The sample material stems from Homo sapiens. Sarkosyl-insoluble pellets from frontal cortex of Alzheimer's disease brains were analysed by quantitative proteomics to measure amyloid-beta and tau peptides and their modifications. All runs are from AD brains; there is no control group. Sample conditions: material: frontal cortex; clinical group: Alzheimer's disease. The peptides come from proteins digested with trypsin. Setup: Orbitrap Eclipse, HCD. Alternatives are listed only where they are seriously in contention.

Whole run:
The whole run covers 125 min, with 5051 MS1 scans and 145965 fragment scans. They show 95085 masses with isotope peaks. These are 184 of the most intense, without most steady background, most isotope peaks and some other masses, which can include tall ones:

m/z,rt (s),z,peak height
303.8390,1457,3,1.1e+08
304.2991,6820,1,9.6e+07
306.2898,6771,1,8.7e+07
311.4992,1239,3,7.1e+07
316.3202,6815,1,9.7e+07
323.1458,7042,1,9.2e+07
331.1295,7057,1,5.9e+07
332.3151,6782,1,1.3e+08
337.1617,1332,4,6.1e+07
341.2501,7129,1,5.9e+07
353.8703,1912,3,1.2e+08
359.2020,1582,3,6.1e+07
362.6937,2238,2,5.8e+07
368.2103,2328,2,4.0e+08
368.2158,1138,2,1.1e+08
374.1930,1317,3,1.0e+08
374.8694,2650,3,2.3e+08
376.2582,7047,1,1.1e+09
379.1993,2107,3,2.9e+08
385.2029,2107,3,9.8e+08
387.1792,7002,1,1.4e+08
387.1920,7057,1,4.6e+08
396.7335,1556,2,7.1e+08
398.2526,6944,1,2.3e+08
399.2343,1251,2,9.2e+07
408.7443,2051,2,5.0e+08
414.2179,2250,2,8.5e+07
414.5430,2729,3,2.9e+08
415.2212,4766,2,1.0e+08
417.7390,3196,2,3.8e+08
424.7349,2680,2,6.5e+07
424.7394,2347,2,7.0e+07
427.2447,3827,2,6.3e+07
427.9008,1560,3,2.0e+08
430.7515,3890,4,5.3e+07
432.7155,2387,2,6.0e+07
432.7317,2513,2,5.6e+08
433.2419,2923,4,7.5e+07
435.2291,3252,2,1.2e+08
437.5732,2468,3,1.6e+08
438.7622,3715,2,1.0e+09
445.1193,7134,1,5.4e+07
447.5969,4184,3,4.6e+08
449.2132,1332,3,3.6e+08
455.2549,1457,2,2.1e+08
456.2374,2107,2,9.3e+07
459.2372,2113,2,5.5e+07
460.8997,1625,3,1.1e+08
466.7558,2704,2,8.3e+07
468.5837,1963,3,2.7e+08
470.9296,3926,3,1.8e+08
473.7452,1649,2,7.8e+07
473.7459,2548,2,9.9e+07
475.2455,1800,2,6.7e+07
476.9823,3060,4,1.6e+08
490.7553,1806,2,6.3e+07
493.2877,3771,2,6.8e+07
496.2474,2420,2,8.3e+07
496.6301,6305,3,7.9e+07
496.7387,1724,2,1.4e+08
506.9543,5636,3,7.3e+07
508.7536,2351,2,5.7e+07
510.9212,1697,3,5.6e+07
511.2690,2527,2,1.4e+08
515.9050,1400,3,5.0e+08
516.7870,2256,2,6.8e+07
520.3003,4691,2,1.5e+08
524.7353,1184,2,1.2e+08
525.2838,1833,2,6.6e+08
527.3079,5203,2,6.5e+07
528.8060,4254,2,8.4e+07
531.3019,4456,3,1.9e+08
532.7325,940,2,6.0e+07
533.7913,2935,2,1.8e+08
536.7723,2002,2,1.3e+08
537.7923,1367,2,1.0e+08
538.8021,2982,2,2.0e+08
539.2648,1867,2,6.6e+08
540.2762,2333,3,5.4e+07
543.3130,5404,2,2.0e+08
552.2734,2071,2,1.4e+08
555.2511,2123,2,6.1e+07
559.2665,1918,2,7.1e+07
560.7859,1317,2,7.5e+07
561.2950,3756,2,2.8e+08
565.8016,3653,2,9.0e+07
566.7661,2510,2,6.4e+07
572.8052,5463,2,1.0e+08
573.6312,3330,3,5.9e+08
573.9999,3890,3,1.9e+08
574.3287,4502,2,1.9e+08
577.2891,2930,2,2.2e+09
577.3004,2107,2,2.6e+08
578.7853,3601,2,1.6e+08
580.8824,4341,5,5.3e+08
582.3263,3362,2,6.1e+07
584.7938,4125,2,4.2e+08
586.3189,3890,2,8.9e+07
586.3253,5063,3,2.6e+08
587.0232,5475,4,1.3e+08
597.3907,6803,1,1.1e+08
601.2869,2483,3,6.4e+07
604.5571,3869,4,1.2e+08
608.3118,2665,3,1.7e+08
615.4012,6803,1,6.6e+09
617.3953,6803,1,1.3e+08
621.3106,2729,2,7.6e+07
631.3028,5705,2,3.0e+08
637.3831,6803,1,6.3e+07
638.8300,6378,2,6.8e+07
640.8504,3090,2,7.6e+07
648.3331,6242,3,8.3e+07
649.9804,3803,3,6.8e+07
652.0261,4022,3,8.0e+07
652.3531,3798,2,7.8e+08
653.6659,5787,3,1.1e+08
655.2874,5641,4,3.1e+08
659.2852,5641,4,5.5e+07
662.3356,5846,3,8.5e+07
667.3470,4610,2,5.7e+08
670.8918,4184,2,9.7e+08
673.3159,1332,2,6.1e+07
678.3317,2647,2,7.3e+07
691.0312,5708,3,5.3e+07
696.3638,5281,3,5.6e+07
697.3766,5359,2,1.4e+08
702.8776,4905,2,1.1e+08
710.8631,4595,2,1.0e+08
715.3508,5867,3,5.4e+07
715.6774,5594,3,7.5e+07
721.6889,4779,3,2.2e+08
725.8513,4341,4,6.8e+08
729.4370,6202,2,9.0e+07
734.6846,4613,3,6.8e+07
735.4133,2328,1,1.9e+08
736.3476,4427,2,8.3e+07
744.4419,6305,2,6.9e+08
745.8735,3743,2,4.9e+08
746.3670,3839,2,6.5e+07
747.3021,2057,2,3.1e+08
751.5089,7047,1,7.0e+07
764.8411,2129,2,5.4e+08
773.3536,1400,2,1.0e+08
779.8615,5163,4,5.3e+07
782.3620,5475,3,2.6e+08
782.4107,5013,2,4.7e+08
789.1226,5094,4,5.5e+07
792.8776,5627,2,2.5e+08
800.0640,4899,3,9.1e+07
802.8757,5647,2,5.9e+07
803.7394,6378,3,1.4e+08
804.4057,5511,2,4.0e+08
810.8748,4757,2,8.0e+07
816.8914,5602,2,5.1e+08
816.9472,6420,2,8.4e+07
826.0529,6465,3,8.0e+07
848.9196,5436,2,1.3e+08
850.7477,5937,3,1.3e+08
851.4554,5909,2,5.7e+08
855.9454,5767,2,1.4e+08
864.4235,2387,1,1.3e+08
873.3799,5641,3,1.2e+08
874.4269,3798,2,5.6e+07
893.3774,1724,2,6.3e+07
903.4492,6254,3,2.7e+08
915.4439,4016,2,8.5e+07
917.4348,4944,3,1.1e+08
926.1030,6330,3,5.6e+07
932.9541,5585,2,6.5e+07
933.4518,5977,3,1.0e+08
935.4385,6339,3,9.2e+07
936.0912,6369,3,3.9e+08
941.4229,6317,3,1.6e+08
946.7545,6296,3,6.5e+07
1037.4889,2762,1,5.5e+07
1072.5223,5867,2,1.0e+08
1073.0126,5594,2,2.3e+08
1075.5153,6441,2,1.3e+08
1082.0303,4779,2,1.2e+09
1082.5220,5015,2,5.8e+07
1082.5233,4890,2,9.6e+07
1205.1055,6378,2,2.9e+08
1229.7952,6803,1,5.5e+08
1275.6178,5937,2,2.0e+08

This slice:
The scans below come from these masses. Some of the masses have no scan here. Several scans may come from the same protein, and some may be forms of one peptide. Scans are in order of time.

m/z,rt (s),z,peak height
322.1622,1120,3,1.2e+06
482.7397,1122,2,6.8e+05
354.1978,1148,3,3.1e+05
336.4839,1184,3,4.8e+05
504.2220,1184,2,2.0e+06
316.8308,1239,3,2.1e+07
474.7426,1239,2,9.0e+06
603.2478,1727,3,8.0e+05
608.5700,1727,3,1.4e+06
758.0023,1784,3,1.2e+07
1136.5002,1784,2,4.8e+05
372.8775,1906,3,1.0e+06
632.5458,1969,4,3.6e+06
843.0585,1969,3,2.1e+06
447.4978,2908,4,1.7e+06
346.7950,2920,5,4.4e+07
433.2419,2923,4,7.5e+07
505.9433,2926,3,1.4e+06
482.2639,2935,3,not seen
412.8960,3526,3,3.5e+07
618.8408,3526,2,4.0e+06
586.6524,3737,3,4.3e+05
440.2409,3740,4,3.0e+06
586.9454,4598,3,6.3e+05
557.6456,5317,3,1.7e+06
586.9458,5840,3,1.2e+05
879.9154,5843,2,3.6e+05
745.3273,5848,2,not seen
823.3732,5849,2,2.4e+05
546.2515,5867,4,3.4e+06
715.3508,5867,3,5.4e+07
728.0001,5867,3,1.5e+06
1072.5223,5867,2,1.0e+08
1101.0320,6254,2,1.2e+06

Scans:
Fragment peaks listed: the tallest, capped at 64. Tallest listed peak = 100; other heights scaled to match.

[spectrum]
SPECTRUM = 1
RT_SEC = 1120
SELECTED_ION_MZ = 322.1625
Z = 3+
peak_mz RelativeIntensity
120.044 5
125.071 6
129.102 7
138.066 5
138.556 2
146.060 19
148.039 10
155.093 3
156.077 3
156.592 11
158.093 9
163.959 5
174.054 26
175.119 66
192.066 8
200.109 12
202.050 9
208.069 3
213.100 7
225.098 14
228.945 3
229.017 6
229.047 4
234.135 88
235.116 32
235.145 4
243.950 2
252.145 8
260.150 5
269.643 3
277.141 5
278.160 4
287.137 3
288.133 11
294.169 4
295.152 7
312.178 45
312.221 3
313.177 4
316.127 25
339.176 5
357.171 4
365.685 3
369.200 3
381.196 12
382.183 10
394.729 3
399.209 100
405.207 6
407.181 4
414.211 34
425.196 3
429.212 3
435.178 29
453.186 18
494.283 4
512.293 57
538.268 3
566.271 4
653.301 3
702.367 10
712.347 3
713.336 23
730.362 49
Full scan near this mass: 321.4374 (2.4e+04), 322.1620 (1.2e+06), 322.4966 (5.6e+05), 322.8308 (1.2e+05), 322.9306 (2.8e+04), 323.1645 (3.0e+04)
Top hit: HPW[Dioxidation]ISHR
Certainty: 0.90
Also possible: none found
Protein: Calcium/calmodulin-dependent protein kinase type II subunit alpha (CAMK2A, Q9UQM7)
Ions assigned:
y_3	399.209
y_1	175.119
y_4	512.293
y_5	730.362
y_2	312.178
y_6^2	414.211
b_2	235.116
b_3-H2O	435.178
PW[Dioxidation] internal	316.127
y_5-NH3	713.336
b_3	453.186
SH internal	225.098
y_3-H2O	381.196
y_3^2	200.109
PW[Dioxidation]-CO internal	288.133
y_2^2	156.592
y_3-NH3	382.183
y_1-NH3	158.093
y_2-NH3	295.152
y_6-H2O^2	405.207
b_4	566.271
y_5-NH3^2	357.171
y_2-H2O	294.169
y_4-H2O	494.283
y_5-H2O	712.347
b_5	653.301
PW[Dioxidation]I internal	429.212
y_5^2	365.685
a_3	425.196

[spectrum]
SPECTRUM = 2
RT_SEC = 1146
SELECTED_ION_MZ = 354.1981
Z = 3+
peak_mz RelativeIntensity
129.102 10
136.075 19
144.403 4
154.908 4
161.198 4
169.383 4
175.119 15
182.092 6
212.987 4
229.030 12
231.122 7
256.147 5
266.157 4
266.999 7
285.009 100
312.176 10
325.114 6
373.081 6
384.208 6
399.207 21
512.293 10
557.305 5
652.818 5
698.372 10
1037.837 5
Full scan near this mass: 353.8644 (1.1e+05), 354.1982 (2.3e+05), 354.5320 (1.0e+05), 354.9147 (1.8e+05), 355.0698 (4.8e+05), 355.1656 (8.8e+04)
Relative to scan 1, the neutral mass is about 96.11 Da heavier. The peaks in common include scan 1's y_1, y_2, y_3 and y_4.
Top hit: KHPWISHR
Certainty: 0.99
Also possible: none found
Protein: Calcium/calmodulin-dependent protein kinase type II subunit alpha (CAMK2A, Q9UQM7)
Ions assigned:
y_3	399.207
y_1	175.119
y_2	312.176
y_5	698.372
y_4	512.293
b_2	266.157

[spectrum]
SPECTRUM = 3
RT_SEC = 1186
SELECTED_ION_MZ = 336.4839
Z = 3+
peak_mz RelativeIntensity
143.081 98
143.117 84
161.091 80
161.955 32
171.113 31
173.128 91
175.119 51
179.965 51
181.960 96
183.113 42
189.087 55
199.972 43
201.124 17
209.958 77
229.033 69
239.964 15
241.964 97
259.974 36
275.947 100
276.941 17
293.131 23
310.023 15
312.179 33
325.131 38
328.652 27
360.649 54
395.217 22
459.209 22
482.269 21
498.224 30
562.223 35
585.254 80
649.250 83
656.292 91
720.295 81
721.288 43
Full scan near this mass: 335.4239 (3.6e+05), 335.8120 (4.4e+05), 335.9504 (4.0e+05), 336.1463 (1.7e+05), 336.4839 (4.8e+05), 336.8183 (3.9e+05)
Top hit: STVASCM[Oxidation]HR
Certainty: 0.99
Also possible: none found
Protein: Calcium/calmodulin-dependent protein kinase type II subunit alpha (CAMK2A, Q9UQM7)
Ions assigned:
y_6-CH4SO	656.292
y_5	649.250
y_6	720.295
y_5-CH4SO	585.254
a_2	161.091
b_2	189.087
y_6^2	360.649
y_1	175.119
y_5^2	325.131
y_4	562.223
y_2	312.179
y_4-CH4SO	498.224
y_6-CH4SO^2	328.652
y_5-CH4SO^2	293.131
y_3-CH4SO	395.217
y_3	459.209

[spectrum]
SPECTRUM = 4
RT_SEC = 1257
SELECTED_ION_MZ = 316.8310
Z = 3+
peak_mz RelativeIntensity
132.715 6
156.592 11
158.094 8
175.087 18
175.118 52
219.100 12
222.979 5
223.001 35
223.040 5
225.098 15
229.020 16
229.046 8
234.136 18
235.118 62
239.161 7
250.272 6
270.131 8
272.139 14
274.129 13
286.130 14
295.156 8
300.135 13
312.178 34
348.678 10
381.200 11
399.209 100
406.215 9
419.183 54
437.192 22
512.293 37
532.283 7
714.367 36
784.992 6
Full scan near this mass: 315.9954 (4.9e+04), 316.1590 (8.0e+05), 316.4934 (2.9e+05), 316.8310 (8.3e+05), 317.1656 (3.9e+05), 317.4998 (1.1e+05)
Against scan 1, this peptide measures about 15.99 Da lighter. Recurring here: scan 1's b_2, y_1, y_2, y_2^2, y_3 and y_4. Moved by the same mass, divided by the ion's charge: that scan's b_3 to 437.192, y_5 to 714.367, y_6^2 to 406.215.
Top hit: HPW[Oxidation]ISHR
Certainty: 0.90
Also possible: none found
Protein: Calcium/calmodulin-dependent protein kinase type II subunit alpha (CAMK2A, Q9UQM7)
Ions assigned:
y_3	399.209
b_2	235.118
b_3-H2O	419.183
y_1	175.118
y_4	512.293
y_5	714.367
y_2	312.178
b_3	437.192
SH internal	225.098
PW[Oxidation]-CO internal	272.139
PW[Oxidation] internal	300.135
b_3^2	219.100
y_2^2	156.592
y_3-H2O	381.200
y_5-H2O^2	348.678
y_6^2	406.215
y_1-NH3	158.094

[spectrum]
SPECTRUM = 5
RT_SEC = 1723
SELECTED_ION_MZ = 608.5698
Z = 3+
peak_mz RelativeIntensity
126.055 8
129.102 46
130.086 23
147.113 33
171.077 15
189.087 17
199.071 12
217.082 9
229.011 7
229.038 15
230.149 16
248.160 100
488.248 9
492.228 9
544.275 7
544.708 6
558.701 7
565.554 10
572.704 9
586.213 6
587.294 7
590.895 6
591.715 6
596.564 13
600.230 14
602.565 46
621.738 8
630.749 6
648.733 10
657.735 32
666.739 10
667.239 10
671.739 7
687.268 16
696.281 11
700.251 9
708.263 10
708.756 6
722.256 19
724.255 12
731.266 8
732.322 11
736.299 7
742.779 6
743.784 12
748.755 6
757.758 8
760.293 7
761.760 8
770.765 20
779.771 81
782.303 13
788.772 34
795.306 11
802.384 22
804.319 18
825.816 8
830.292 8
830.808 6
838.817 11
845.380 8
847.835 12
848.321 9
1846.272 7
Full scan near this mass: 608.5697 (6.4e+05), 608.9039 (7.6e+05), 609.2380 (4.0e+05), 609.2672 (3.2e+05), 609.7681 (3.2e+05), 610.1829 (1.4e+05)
Top hit: ESSESTNTTIEDEDTK with a calcium ion in place of two protons (+37.947 Da); the site is not settled
Certainty: 0.40
Also possible: none found
Protein: Calcium/calmodulin-dependent protein kinase type II subunit alpha (CAMK2A, Q9UQM7), if the peptide is right
Ions assigned:
y_2	248.160
y_1-H2O	129.102
precursor-H2O^3	602.565
y_1	147.113
y_1-NH3	130.086
y_14^2	804.319
a_2	189.087
y_12-H2O^2	687.268
y_2-H2O	230.149
y_15^2	847.835
b_2-H2O	199.071
y_15-H2O^2	838.817
y_14-H2O^2	795.306
y_12^2	696.281
y_15^3	565.554
y_4	492.228
b_2	217.082

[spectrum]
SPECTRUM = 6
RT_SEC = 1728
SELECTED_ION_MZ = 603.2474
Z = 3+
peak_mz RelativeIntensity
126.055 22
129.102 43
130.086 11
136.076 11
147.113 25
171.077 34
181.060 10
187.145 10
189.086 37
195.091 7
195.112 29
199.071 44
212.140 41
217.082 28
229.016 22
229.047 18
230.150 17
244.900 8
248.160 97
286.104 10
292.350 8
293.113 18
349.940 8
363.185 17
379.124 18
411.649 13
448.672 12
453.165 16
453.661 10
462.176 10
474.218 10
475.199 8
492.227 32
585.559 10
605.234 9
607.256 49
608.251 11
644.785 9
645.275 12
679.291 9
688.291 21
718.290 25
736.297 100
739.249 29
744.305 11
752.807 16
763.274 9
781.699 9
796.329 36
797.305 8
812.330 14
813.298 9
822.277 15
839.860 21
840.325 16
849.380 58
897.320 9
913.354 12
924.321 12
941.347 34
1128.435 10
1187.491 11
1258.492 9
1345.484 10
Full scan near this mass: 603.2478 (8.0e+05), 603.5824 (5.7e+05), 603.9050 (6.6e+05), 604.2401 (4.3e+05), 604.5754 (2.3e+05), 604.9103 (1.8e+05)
Top hit: unknown

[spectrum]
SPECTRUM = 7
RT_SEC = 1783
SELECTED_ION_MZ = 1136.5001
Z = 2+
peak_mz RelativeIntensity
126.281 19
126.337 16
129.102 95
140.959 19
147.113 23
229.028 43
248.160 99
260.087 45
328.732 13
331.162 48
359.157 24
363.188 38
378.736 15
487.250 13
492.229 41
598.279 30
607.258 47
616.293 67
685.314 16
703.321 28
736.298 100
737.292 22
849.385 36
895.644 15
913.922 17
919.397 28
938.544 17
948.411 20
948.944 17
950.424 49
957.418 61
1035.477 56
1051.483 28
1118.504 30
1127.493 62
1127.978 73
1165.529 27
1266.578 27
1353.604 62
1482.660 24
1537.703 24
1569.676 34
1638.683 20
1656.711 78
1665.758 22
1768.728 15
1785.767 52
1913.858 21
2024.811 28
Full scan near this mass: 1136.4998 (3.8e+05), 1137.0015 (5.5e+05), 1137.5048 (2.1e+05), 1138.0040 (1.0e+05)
Top hit: SDGVKESSESTNTTIEDEDTK
Certainty: 0.99
Also possible: none found
Protein: Calcium/calmodulin-dependent protein kinase type II subunit alpha (CAMK2A, Q9UQM7)
Ions assigned:
y_6	736.298
y_2	248.160
y_1-H2O	129.102
y_15	1656.711
precursor-NH3^2	1127.978
b_6	616.293
precursor-H2O^2	1127.493
y_12	1353.604
y_17^2	957.418
y_19^2	1035.477
y_16	1785.767
y_8	950.424
a_4	331.162
y_5	607.258
b_3	260.087
y_4	492.229
y_3	363.188
y_7	849.385
y_14	1569.676
b_6-H2O	598.279
b_19	2024.811
b_9	919.397
b_7	703.321
y_9	1051.483
y_10	1165.529
y_11	1266.578
b_4	359.157
y_13	1482.660
y_1	147.113
b_16	1665.758
y_17	1913.858
y_15-H2O	1638.683
y_17-H2O^2	948.411
b_7-H2O	685.314
y_16-NH3	1768.728
b_5	487.250

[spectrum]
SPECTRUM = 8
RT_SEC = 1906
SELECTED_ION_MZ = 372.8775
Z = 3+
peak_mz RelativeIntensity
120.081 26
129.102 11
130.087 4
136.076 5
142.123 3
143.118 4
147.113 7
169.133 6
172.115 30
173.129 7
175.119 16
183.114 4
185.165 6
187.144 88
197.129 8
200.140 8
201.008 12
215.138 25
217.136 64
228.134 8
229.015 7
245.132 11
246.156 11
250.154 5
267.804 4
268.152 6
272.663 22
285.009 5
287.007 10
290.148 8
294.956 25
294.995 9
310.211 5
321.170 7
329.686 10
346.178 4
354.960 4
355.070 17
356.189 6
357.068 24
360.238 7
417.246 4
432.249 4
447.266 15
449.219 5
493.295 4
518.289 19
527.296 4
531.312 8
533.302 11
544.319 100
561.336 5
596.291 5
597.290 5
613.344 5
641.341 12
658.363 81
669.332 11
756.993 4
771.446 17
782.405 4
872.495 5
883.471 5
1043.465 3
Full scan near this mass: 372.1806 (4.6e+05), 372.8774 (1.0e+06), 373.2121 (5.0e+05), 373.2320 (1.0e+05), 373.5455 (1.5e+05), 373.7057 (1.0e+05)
Top hit: MLTINPSK[Carbamidomethyl]R
Certainty: 0.90
Also possible: none found
Protein: Calcium/calmodulin-dependent protein kinase type II subunit alpha (CAMK2A, Q9UQM7)
Ions assigned:
y_4	544.319
LT-CO internal	187.144
y_5	658.363
a_2	217.136
LT internal	215.138
y_4^2	272.663
y_6	771.446
y_1	175.119
y_3	447.266
y_5-NH3	641.341
b_2	245.132
y_5^2	329.686
IN-CO internal	200.140
IN internal	228.134
LT-H2O internal	197.129
y_5-NH3^2	321.170
y_2	360.238
y_7	872.495
y_4-NH3	527.296
y_8^2	493.295
b_3	346.178

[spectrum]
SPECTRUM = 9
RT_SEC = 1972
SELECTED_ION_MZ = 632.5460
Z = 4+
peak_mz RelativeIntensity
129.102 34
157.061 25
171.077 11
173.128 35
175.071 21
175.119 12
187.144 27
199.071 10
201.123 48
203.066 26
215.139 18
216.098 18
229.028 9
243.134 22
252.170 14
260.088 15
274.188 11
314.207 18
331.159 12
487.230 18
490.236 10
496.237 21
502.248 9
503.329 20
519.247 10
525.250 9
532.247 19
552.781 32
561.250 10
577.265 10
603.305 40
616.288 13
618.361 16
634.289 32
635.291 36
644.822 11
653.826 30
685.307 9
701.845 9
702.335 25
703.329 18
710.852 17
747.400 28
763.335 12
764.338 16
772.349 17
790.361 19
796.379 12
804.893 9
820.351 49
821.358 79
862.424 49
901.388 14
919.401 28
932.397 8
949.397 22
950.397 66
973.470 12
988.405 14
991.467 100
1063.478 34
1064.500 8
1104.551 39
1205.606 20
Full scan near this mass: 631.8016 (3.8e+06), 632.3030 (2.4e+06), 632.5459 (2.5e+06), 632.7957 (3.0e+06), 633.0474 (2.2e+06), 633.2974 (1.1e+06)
Compared with scan 7, this peptide measures about 255.17 Da heavier. The peaks in common include scan 7's b_3, b_6, b_7 and b_9. Shifted by that mass: that scan's y_2 to 503.329 (y_4 here), y_3 to 618.361 (y_5 here), y_4 to 747.400 (y_6 here), y_5 to 862.424 (y_7 here), y_6 to 991.467 (y_8 here).
Top hit: SDGVKESSESTNTTIEDEDTKVR
Certainty: 0.99
Also possible: none found
Protein: Calcium/calmodulin-dependent protein kinase type II subunit alpha (CAMK2A, Q9UQM7)
Ions assigned:
y_8	991.467
y_7	862.424
y_10^2	603.305
y_9	1104.551
y_9^2	552.781
y_11^2	653.826
b_9	919.401
y_6	747.400
TI-CO internal	187.144
b_2	203.066
y_12-NH3^2	702.335
IE internal	243.134
y_8^2	496.237
a_2	175.071
y_4	503.329
y_10	1205.606
b_8	790.361
b_7	703.329
TN internal	216.098
TI internal	215.139
y_8-H2O^2	487.230
y_12^2	710.852
b_8-H2O	772.349
y_5	618.361
b_3	260.088
y_4^2	252.170
b_9-H2O	901.388
b_10-H2O	988.405
b_6	616.288
y_8-H2O	973.470
y_8^3	331.159
y_14-NH3^2	796.379
y_1	175.119
y_11-H2O^2	644.822
y_2	274.188
y_12-H2O^2	701.845
y_14^2	804.893
b_7-H2O	685.307
Probable second peptide in the scan: SLLEGEGSSGGGGR/2 at m/z 631.80, with b_2 201.123, b_3 314.207, y_6 490.236, y_8 634.289, y_9 763.335, y_10 820.351, y_11 949.397

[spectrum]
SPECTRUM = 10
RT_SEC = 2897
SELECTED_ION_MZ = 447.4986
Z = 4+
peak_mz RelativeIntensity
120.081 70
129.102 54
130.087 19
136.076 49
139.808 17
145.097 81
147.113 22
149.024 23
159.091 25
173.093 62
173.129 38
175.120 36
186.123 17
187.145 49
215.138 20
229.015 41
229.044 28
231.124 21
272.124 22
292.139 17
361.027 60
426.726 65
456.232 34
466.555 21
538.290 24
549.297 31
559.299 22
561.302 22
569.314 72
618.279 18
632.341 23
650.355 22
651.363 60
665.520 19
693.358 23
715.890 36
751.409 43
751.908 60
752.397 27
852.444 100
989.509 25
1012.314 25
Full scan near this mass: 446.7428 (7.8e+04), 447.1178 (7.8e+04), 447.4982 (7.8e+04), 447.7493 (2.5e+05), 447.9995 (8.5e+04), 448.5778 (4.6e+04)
Top hit: ITAAEALKHPWISH[Carbamidomethyl]R
Certainty: 0.75
Also possible: none found
Protein: Calcium/calmodulin-dependent protein kinase type II subunit alpha (CAMK2A, Q9UQM7), if the peptide is right
Ions assigned:
y_6	852.444
y_4	569.314
y_6^2	426.726
y_10^2	651.363
y_12^2 iso1	751.908
a_2	187.145
y_12^2	751.409
y_1	175.120
y_11^2	715.890
y_3	456.232
Imm-W	159.091
y_7	989.509
b_14^3	538.290
y_8^2	559.299
AAE internal	272.124
b_2	215.138

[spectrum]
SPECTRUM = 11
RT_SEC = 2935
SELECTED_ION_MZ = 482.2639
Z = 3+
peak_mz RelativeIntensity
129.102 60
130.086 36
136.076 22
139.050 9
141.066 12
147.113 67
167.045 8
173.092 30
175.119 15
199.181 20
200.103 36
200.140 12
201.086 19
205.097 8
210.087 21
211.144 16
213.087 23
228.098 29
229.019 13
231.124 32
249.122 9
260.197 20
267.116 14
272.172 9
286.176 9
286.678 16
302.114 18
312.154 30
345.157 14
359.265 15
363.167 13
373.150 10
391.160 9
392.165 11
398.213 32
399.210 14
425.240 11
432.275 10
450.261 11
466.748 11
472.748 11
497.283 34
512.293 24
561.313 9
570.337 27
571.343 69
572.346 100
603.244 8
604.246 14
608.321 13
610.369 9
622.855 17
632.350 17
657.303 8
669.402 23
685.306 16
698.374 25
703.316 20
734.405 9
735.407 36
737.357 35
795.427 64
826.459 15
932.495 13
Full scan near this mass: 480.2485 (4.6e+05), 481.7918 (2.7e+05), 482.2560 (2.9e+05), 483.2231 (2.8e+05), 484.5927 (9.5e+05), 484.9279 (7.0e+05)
Relative to scan 2, this peptide measures about 384.20 Da heavier. Recurring here: scan 2's y_1, y_3, y_4 and y_5.
Top hit: AEALKHPWISHR
Certainty: 0.99
Also possible: none found
Protein: Calcium/calmodulin-dependent protein kinase type II subunit alpha (CAMK2A, Q9UQM7)
Ions assigned:
y_6	795.427
y_6^2	398.213
a_2	173.092
y_5	698.374
y_4	512.293
b_2	201.086
b_6-H2O	632.350
y_10^2	622.855
y_1	175.119
y_3	399.210
y_7	932.495
y_7^2	466.748

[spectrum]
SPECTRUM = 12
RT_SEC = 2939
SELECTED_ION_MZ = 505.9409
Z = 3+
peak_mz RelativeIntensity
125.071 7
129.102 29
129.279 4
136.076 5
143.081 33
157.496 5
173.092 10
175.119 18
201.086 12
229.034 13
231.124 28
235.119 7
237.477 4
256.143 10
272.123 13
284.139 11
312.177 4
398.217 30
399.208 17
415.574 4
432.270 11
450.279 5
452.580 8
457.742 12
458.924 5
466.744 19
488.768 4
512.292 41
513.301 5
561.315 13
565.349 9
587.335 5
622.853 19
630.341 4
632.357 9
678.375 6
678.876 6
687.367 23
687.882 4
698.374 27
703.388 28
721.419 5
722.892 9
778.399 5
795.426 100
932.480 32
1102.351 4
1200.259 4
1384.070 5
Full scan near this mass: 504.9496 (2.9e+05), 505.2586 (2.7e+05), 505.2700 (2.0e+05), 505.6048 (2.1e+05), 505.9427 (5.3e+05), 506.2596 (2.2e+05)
Relative to scan 11, this peptide measures about 71.03 Da heavier. Recurring here: that scan's y_3, y_4, y_5, y_6, y_6^2, y_7, y_7^2 and y_10^2. Shifted by that mass: scan 11's b_2 to 272.123 (b_3 here).
Top hit: AAEALKHPWISHR
Certainty: 0.90
Also possible: none found
Protein: Calcium/calmodulin-dependent protein kinase type II subunit alpha (CAMK2A, Q9UQM7)
Ions assigned:
y_6	795.426
y_4	512.292
b_2	143.081
y_7	932.480
y_6^2	398.217
b_7-H2O	703.388
y_5	698.374
y_11^2	687.367
y_7^2	466.744
y_10^2	622.853
y_1	175.119
y_3	399.208
b_3	272.123
AE internal	201.086
y_7-H2O^2	457.742
PW internal	284.139
PW-CO internal	256.143
AE-CO internal	173.092
y_12^2	722.892
b_2-H2O	125.071
HP internal	235.119
y_11-H2O^2 iso1	678.876
y_11-H2O^2	678.375
y_9^2	587.335
y_6-NH3	778.399
ALKH internal	450.279
y_10^3	415.574
y_2	312.177

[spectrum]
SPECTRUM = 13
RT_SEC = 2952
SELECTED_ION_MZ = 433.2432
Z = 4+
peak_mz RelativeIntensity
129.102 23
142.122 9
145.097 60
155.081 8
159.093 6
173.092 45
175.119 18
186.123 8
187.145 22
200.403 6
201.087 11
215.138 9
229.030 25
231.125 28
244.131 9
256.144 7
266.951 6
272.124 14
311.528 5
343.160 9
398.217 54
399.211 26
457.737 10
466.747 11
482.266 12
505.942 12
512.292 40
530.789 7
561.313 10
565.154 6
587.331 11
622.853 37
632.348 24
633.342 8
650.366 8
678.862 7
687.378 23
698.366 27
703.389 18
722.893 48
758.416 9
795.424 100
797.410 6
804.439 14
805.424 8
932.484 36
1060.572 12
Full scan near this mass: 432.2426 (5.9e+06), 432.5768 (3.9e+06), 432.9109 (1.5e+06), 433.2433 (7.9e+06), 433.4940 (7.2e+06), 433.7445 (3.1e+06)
Against scan 12, this peptide measures about 214.14 Da heavier. Shared peaks include scan 12's y_6, y_6^2, y_7, y_7^2, y_9^2, y_10^2, y_11^2 and y_12^2.
Top hit: ITAAEALKHPWISHR
Certainty: 0.99
Also possible: none found
Protein: Calcium/calmodulin-dependent protein kinase type II subunit alpha (CAMK2A, Q9UQM7)
Ions assigned:
y_6	795.424
TA-CO internal	145.097
y_6^2	398.217
y_12^2	722.893
TA internal	173.092
y_4	512.292
y_10^2	622.853
y_7	932.484
y_5	698.366
y_3	399.211
y_11^2	687.378
a_2	187.145
y_1	175.119
AAE internal	272.124
y_12^3	482.266
y_8	1060.572
y_13^3	505.942
AE internal	201.087
y_7^2	466.747
y_9^2	587.331
y_7-H2O^2	457.737
AAEA internal	343.160
TAA internal	244.131
b_2	215.138
y_13^2	758.416
TA-H2O internal	155.081
y_8^2	530.789
y_11-NH3^2	678.862
Imm-W	159.093

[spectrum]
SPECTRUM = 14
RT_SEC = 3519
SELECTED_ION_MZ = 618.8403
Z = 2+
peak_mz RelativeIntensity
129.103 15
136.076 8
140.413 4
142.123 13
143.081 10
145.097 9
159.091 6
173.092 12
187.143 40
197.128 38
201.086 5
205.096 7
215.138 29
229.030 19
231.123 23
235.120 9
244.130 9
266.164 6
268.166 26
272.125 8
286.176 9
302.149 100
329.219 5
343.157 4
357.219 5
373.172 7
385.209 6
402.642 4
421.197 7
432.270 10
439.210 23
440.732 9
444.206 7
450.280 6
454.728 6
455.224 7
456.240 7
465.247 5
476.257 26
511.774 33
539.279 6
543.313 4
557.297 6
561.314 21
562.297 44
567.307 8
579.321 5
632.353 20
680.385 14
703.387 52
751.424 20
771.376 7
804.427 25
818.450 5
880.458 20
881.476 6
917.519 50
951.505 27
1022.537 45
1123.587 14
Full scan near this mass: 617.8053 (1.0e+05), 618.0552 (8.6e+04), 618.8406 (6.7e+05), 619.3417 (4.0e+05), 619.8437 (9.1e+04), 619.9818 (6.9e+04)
Relative to scan 13, the neutral mass is about 493.28 Da lighter. Recurring here: scan 13's b_2. Shifted by that mass, divided by the ion's charge: scan 13's y_6 to 302.149 (y_2 here), y_7 to 439.210 (y_3 here), y_8 to 567.307 (y_4 here), y_11^2 to 440.732 (y_7^2 here), y_12^2 to 476.257 (y_8^2 here).
Top hit: ITAAEALKHPW
Certainty: 0.99
Also possible: none found
Protein: Calcium/calmodulin-dependent protein kinase type II subunit alpha (CAMK2A, Q9UQM7)
Ions assigned:
y_2	302.149
b_9-H2O	917.519
y_9	1022.537
y_10^2	562.297
a_2	187.143
b_2-H2O	197.128
y_9^2	511.774
b_2	215.138
y_8	951.505
b_3-H2O	268.166
y_8^2	476.257
y_3	439.210
y_7	880.458
y_6	751.424
y_10	1123.587
y_5	680.385
TA internal	173.092
AA internal	143.081
y_7^2	440.732
HP internal	235.120
TAA internal	244.130
b_3	286.176
TA-CO internal	145.097
AAE internal	272.125
y_4	567.307
y_1	205.096
y_3-H2O	421.197
TAAE internal	373.172
ALKH internal	450.280
AEAL internal	385.209
Imm-W	159.091
b_6-H2O	539.279
b_6	557.297
AE internal	201.086
b_4	357.219
a_4	329.219

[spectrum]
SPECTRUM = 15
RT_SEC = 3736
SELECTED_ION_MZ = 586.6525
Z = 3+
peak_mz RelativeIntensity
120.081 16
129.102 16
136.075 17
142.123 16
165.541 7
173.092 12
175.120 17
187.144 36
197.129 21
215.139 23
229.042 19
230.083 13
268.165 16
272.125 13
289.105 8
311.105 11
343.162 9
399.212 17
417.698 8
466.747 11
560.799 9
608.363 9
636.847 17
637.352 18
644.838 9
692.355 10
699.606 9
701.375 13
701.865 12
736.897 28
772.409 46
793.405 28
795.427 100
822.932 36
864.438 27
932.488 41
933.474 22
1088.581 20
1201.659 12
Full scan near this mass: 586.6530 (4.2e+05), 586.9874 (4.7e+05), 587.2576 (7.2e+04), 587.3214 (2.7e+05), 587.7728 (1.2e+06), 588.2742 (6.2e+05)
Compared with scan 13, the neutral mass is about 27.99 Da heavier. Shared peaks include scan 13's b_2, y_1, y_3, y_6, y_7 and y_7^2. Moved by the same mass, divided by the ion's charge: scan 13's y_8 to 1088.581, y_10^2 to 636.847, y_11^2 to 701.375, y_12^2 to 736.897, y_13^2 to 772.409.
Top hit: ITAAEALK[Formyl]HPWISHR
Certainty: 0.90
Also possible: none found
Protein: Calcium/calmodulin-dependent protein kinase type II subunit alpha (CAMK2A, Q9UQM7)
Ions assigned:
y_6	795.427
y_13^2	772.409
y_7	932.488
y_14^2	822.932
a_2	187.144
y_12^2	736.897
b_2	215.139
b_2-H2O	197.129
y_8	1088.581
y_10^2 iso1	637.352
y_10^2	636.847
y_3	399.212
y_1	175.120
b_3-H2O	268.165
y_11^2	701.375
AAE internal	272.125
y_9	1201.659
TA internal	173.092
y_7^2	466.747
AAEA internal	343.162

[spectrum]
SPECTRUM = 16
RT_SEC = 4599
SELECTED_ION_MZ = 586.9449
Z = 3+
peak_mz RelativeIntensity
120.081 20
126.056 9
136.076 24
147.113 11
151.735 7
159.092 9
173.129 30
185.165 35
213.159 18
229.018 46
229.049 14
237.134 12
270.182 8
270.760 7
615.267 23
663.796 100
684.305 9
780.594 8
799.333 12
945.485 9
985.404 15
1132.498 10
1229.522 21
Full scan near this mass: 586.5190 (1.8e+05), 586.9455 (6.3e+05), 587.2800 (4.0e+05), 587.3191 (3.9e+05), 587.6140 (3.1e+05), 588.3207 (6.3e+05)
Top hit: LVGYPPFWDEDQHR
Certainty: 0.99
Also possible: none found
Protein: Calcium/calmodulin-dependent protein kinase type II subunit alpha (CAMK2A, Q9UQM7) (or a close relative)
Ions assigned:
y_10^2	663.796
a_2	185.165
Imm-Y	136.076
y_9^2	615.267
y_9	1229.522
Imm-F	120.081
b_2	213.159
y_7	985.404
y_6	799.333
y_8	1132.498
Imm-W	159.092
y_5	684.305
b_3	270.182

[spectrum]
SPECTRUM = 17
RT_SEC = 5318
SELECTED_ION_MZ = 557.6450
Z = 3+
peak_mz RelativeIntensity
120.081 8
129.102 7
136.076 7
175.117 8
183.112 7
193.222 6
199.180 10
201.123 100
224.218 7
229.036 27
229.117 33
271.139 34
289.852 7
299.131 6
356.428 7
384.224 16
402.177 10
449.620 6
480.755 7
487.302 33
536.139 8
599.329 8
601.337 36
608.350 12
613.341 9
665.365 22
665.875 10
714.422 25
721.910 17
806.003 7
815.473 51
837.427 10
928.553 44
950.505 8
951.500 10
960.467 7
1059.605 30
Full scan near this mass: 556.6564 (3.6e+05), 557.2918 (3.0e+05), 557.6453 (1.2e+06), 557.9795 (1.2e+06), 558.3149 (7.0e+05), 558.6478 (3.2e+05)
Top hit: DLINK[Formyl]MLTINPSKR
Certainty: 0.90
Also possible: none found
Protein: Calcium/calmodulin-dependent protein kinase type II subunit alpha (CAMK2A, Q9UQM7)
Ions assigned:
a_2	201.123
y_7	815.473
y_8	928.553
y_5	601.337
NK[Formyl] internal	271.139
b_2	229.117
y_4	487.302
y_9	1059.605
y_6	714.422
y_11^2	665.365
y_12^2	721.910
INK[Formyl] internal	384.224
y_10^2	608.350
NK[Formyl]M internal	402.177
y_1	175.117
NPS internal	299.131

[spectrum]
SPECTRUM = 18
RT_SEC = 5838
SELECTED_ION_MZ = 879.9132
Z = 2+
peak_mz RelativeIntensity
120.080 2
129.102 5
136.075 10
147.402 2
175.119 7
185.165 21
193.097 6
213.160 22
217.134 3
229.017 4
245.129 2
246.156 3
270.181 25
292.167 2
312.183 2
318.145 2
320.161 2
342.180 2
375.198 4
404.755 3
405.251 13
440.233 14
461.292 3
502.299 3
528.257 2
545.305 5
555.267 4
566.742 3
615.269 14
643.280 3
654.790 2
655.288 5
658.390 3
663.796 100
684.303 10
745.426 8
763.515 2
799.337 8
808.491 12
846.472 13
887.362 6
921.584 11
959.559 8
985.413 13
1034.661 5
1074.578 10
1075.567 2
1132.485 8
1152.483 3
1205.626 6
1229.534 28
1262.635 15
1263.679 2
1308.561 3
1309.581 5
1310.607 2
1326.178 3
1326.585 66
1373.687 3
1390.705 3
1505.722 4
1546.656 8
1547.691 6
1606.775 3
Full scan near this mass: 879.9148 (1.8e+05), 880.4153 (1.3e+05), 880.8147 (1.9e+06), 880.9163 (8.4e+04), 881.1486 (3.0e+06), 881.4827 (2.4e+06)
Same neutral mass as scan 16, at another charge, but 21 min later. Shared peaks include scan 16's b_3, y_5, y_6, y_7, y_8, y_9, y_9^2 and y_10^2.
Top hit: LVGYPPFWDEDQHR
Certainty: 0.99
Also possible: none found
Protein: Calcium/calmodulin-dependent protein kinase type II subunit alpha (CAMK2A, Q9UQM7) (or a close relative)
Ions assigned:
y_10^2	663.796
y_10	1326.585
y_9	1229.534
b_3	270.181
b_2	213.160
a_2	185.165
y_9^2	615.269
y_3	440.233
y_7	985.413
y_5	684.303
Imm-Y	136.075
y_6	799.337
y_12	1546.656
y_8	1132.485
y_1	175.119
y_10-NH3^2	655.288
y_4	555.267
y_10-H2O	1308.561
y_8^2	566.742
PF-CO internal	217.134
GYP internal	318.145
PF internal	245.129
Imm-F	120.080
PPF internal	342.180
y_10-H2O^2	654.790
VGY internal	320.161
PPFW internal	528.257

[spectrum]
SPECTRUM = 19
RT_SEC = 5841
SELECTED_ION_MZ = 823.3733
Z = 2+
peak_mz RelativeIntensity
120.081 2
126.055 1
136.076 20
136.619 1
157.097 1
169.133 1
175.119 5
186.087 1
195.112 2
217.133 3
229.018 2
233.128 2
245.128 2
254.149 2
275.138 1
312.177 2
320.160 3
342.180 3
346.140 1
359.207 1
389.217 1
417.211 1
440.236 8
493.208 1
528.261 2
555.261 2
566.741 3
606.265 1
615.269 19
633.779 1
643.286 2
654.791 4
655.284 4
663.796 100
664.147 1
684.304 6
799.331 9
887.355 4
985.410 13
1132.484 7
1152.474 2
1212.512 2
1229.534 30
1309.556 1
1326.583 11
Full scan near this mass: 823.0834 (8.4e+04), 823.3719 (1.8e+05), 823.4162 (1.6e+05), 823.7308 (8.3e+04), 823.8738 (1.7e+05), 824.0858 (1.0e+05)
Compared with scan 18, this peptide measures about 113.08 Da lighter. The peaks in common include scan 18's y_6, y_7, y_8, y_8^2, y_9, y_9^2, y_10 and y_10^2. Shifted by that mass: that scan's b_3 to 157.097 (b_2 here).
Top hit: VGYPPFWDEDQHR
Certainty: 0.99
Also possible: none found
Protein: Calcium/calmodulin-dependent protein kinase type II subunit alpha (CAMK2A, Q9UQM7) (or a close relative)
Ions assigned:
y_10^2	663.796
y_9	1229.534
Imm-Y	136.076
y_9^2	615.269
y_7	985.410
y_10	1326.583
y_6	799.331
y_3	440.236
y_8	1132.484
y_5	684.304
y_1	175.119
y_10-NH3^2	655.284
y_10-H2O^2	654.791
PF-CO internal	217.133
y_8^2	566.741
PPF internal	342.180
b_3	320.160
y_4	555.261
Imm-F	120.081
PF internal	245.128
PPFWD internal	643.286
y_9-NH3	1212.512
y_2	312.177
PP internal	195.112
PPFW internal	528.261
y_7^2	493.208
a_4	389.217
b_4	417.211
y_9-H2O^2	606.265
y_10-NH3	1309.556
b_2	157.097

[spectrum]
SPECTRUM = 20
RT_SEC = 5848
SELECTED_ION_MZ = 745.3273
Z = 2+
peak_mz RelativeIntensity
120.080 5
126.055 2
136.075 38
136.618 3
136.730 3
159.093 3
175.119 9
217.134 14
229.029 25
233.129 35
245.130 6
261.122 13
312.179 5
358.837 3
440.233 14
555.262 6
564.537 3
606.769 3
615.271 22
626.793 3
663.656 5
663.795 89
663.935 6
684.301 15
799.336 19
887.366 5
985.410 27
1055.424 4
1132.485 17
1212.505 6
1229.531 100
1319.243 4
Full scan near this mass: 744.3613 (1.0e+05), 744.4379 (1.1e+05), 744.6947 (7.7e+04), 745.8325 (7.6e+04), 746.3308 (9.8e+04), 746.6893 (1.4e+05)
Against scan 19, this peptide measures about 156.09 Da lighter. Recurring here: scan 19's y_4, y_5, y_6, y_7, y_8, y_9, y_9^2 and y_10^2. Shifted by that mass: scan 19's b_4 to 261.122 (b_2 here).
Top hit: YPPFWDEDQHR
Certainty: 0.99
Also possible: none found
Protein: Calcium/calmodulin-dependent protein kinase type II subunit alpha (CAMK2A, Q9UQM7) (or a close relative)
Ions assigned:
y_9	1229.531
y_10^2	663.795
Imm-Y	136.075
a_2	233.129
y_7	985.410
y_9^2	615.271
y_6	799.336
y_8	1132.485
y_5	684.301
PF-CO internal	217.134
y_3	440.233
b_2	261.122
y_1	175.119
y_9-NH3	1212.505
PF internal	245.130
y_4	555.262
Imm-F	120.080
y_2	312.179
y_9-NH3^2	606.769
Imm-W	159.093

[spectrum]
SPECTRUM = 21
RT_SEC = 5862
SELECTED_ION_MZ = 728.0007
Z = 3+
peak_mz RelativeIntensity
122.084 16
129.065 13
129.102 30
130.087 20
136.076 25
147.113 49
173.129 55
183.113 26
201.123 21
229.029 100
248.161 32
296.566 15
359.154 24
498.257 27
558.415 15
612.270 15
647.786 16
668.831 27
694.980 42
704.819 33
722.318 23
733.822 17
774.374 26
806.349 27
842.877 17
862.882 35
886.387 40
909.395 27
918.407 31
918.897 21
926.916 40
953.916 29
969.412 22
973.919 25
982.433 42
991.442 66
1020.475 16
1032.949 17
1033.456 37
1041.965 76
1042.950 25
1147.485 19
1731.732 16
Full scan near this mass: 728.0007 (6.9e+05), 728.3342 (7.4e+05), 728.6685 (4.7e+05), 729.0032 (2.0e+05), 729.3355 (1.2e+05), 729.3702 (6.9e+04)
Top hit: VTEQLIEAISNGDFESYTK + a calcium ion in place of two protons (+37.947 Da) (site open)
Certainty: 0.90
Also possible: none found
Protein: Calcium/calmodulin-dependent protein kinase type II subunit alpha (CAMK2A, Q9UQM7)
Ions assigned:
y_18^2	1041.965
y_17^2	991.442
a_2	173.129
y_1	147.113
y_17-H2O^2	982.433
y_18^3	694.980
y_16^2	926.916
y_18-NH3^2	1033.456
y_15^2	862.882
y_2	248.161
y_16-NH3^2	918.407
y_1-H2O	129.102
y_4	498.257
y_14^2	806.349
b_2-H2O	183.113
y_6	774.374
Imm-Y	136.076
TEQ internal	359.154
precursor-NH3^3	722.318
b_2	201.123
y_1-NH3	130.087
y_10	1147.485
y_18-H2O^2	1032.949

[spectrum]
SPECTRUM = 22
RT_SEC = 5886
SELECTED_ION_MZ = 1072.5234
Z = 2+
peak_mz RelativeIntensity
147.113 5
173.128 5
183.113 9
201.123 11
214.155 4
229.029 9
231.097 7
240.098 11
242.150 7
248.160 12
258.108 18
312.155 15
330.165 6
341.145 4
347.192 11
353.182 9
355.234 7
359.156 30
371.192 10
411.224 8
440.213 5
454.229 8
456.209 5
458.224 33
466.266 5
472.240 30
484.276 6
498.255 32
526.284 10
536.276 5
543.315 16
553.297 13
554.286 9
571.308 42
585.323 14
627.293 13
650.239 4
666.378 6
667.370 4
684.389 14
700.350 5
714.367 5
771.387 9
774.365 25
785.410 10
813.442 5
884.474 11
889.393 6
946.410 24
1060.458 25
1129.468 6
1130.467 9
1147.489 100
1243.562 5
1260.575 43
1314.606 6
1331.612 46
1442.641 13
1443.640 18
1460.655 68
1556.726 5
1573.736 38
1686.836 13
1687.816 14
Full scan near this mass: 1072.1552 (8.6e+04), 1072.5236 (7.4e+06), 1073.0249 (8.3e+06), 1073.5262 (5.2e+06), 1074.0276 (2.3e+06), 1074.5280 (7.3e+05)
Relative to scan 21, this peptide measures about 37.95 Da lighter. The peaks in common include scan 21's b_2, y_1, y_2, y_4, y_6 and y_10.
Top hit: VTEQLIEAISNGDFESYTK
Certainty: 0.99
Also possible: none found
Protein: Calcium/calmodulin-dependent protein kinase type II subunit alpha (CAMK2A, Q9UQM7)
Ions assigned:
y_10	1147.489
y_13	1460.655
y_12	1331.612
y_11	1260.575
b_5	571.308
y_14	1573.736
b_4	458.224
y_4	498.255
TEQL internal	472.240
TEQ internal	359.156
y_9	1060.458
y_6	774.365
y_8	946.410
y_13-NH3	1443.640
EQ internal	258.108
a_5	543.315
b_3-H2O	312.155
b_6	684.389
b_5-H2O	553.297
y_5	627.293
y_13-H2O	1442.641
y_15	1686.836
y_2	248.160
b_8	884.474
b_2	201.123
EQ-H2O internal	240.098
EQL internal	371.192
b_5-NH3	554.286
y_10-NH3	1130.467
b_2-H2O	183.113
EQL-H2O internal	353.182
y_3	411.224
QL internal	242.150
TE internal	231.097
QLI internal	355.234
b_6-H2O	666.378
b_3	330.165
y_10-H2O	1129.468
y_7	889.393
EQLI internal	484.276
b_7	813.442
a_2	173.128
b_4-H2O	440.213
y_14-NH3	1556.726
y_1	147.113
b_6-NH3	667.370
TEQ-H2O internal	341.145
QL-CO internal	214.155

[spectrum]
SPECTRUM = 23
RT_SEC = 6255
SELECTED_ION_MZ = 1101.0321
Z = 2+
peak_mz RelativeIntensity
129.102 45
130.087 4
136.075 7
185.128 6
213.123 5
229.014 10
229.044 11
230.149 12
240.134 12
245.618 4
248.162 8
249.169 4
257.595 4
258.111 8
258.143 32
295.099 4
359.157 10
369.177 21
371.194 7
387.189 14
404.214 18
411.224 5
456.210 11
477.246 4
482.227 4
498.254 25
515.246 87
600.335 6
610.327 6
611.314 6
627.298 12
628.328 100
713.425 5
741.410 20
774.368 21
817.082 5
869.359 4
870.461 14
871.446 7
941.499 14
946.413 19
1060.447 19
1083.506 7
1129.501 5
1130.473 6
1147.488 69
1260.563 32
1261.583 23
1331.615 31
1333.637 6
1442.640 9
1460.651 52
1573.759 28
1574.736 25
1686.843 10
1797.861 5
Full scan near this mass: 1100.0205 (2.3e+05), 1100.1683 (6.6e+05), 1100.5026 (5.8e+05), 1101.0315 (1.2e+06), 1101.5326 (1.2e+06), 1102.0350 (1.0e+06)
Against scan 22, this peptide measures about 57.02 Da heavier. Shared peaks include scan 22's y_8, y_9, y_10, y_11, y_12, y_13, y_14 and y_15. Moved by the same mass: scan 22's b_2 to 258.143, b_3 to 387.189, b_4 to 515.246, b_5 to 628.328, b_6 to 741.410.
Top hit: [Carbamidomethyl]-VTEQLIEAISNGDFESYTK
Certainty: 0.70
Also possible: none found
Protein: Calcium/calmodulin-dependent protein kinase type II subunit alpha (CAMK2A, Q9UQM7), if the peptide is right
Ions assigned:
b_5	628.328
b_4	515.246
y_10	1147.488
y_13	1460.651
a_1	129.102
y_11	1260.563
b_2	258.143
y_12	1331.615
y_14	1573.759
y_4	498.254
b_3-H2O	369.177
y_6	774.368
b_6	741.410
y_9	1060.447
y_8	946.413
b_7	870.461
b_3	387.189
b_8	941.499
b_2-H2O	240.134
a_2	230.149
y_5	627.298
y_15	1686.843
TEQ internal	359.157
y_13-H2O	1442.640
y_2	248.162
Imm-Y	136.075
EQL internal	371.194
AI internal	185.128
b_5-H2O	610.327
a_5	600.335
b_5-NH3	611.314
y_10-NH3	1130.473
y_3	411.224
y_16-NH3	1797.861
y_10-H2O	1129.501
y_1-NH3	130.087

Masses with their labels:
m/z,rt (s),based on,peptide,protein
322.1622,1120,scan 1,HPW[Dioxidation]ISHR,CAMK2A
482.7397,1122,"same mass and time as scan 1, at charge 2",HPW[Dioxidation]ISHR,CAMK2A
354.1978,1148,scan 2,KHPWISHR,CAMK2A
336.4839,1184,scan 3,STVASCM[Oxidation]HR,CAMK2A
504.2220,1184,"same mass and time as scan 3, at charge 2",STVASCM[Oxidation]HR,CAMK2A
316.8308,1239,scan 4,HPW[Oxidation]ISHR,CAMK2A
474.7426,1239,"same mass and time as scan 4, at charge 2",HPW[Oxidation]ISHR,CAMK2A
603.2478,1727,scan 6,unknown,-
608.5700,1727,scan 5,ESSESTNTTIEDEDTK with a calcium ion in place of two protons (+37.947 Da); the site is not settled (only a guess),"CAMK2A, if the peptide is right"
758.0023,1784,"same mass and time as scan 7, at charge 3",SDGVKESSESTNTTIEDEDTK,CAMK2A
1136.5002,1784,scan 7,SDGVKESSESTNTTIEDEDTK,CAMK2A
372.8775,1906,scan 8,MLTINPSK[Carbamidomethyl]R,CAMK2A
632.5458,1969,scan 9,SDGVKESSESTNTTIEDEDTKVR,CAMK2A
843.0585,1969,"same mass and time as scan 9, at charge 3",SDGVKESSESTNTTIEDEDTKVR,CAMK2A
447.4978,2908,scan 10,ITAAEALKHPWISH[Carbamidomethyl]R (uncertain),"CAMK2A, if the peptide is right"
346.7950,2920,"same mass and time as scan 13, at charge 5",ITAAEALKHPWISHR,CAMK2A
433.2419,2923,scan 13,ITAAEALKHPWISHR,CAMK2A
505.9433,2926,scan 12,AAEALKHPWISHR,CAMK2A
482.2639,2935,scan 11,AEALKHPWISHR,CAMK2A
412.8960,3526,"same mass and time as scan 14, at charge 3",ITAAEALKHPW,CAMK2A
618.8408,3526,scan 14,ITAAEALKHPW,CAMK2A
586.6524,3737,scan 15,ITAAEALK[Formyl]HPWISHR,CAMK2A
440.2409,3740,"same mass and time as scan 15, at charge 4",ITAAEALK[Formyl]HPWISHR,CAMK2A
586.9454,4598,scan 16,LVGYPPFWDEDQHR,CAMK2A (or a close relative)
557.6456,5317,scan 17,DLINK[Formyl]MLTINPSKR,CAMK2A
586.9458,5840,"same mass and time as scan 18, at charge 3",LVGYPPFWDEDQHR,CAMK2A (or a close relative)
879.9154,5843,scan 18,LVGYPPFWDEDQHR,CAMK2A (or a close relative)
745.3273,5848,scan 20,YPPFWDEDQHR,CAMK2A (or a close relative)
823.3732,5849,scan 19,VGYPPFWDEDQHR,CAMK2A (or a close relative)
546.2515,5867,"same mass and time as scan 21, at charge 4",VTEQLIEAISNGDFESYTK with a calcium ion in place of two protons (+37.947 Da); the site is not settled,CAMK2A
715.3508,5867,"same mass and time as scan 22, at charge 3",VTEQLIEAISNGDFESYTK,CAMK2A
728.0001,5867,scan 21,VTEQLIEAISNGDFESYTK with a calcium ion in place of two protons (+37.947 Da) (unlocalised),CAMK2A
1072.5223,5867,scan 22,VTEQLIEAISNGDFESYTK,CAMK2A
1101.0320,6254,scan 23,[Carbamidomethyl]-VTEQLIEAISNGDFESYTK (uncertain),"CAMK2A, if the peptide is right"

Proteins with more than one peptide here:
- Scans 1, 2, 3, 4, 7, 8, 9, 11, 12, 13, 14, 15, 16, 17, 18, 19, 20, 21 and 22: 15 peptides of Calcium/calmodulin-dependent protein kinase type II subunit alpha (CAMK2A, Q9UQM7). These scans cover residues 207-220, 246-283, 324-346 and 353-371 of its 478 residues. 3 of the peptides could also come from a close relative. Scans 5, 10 and 23 may belong here too.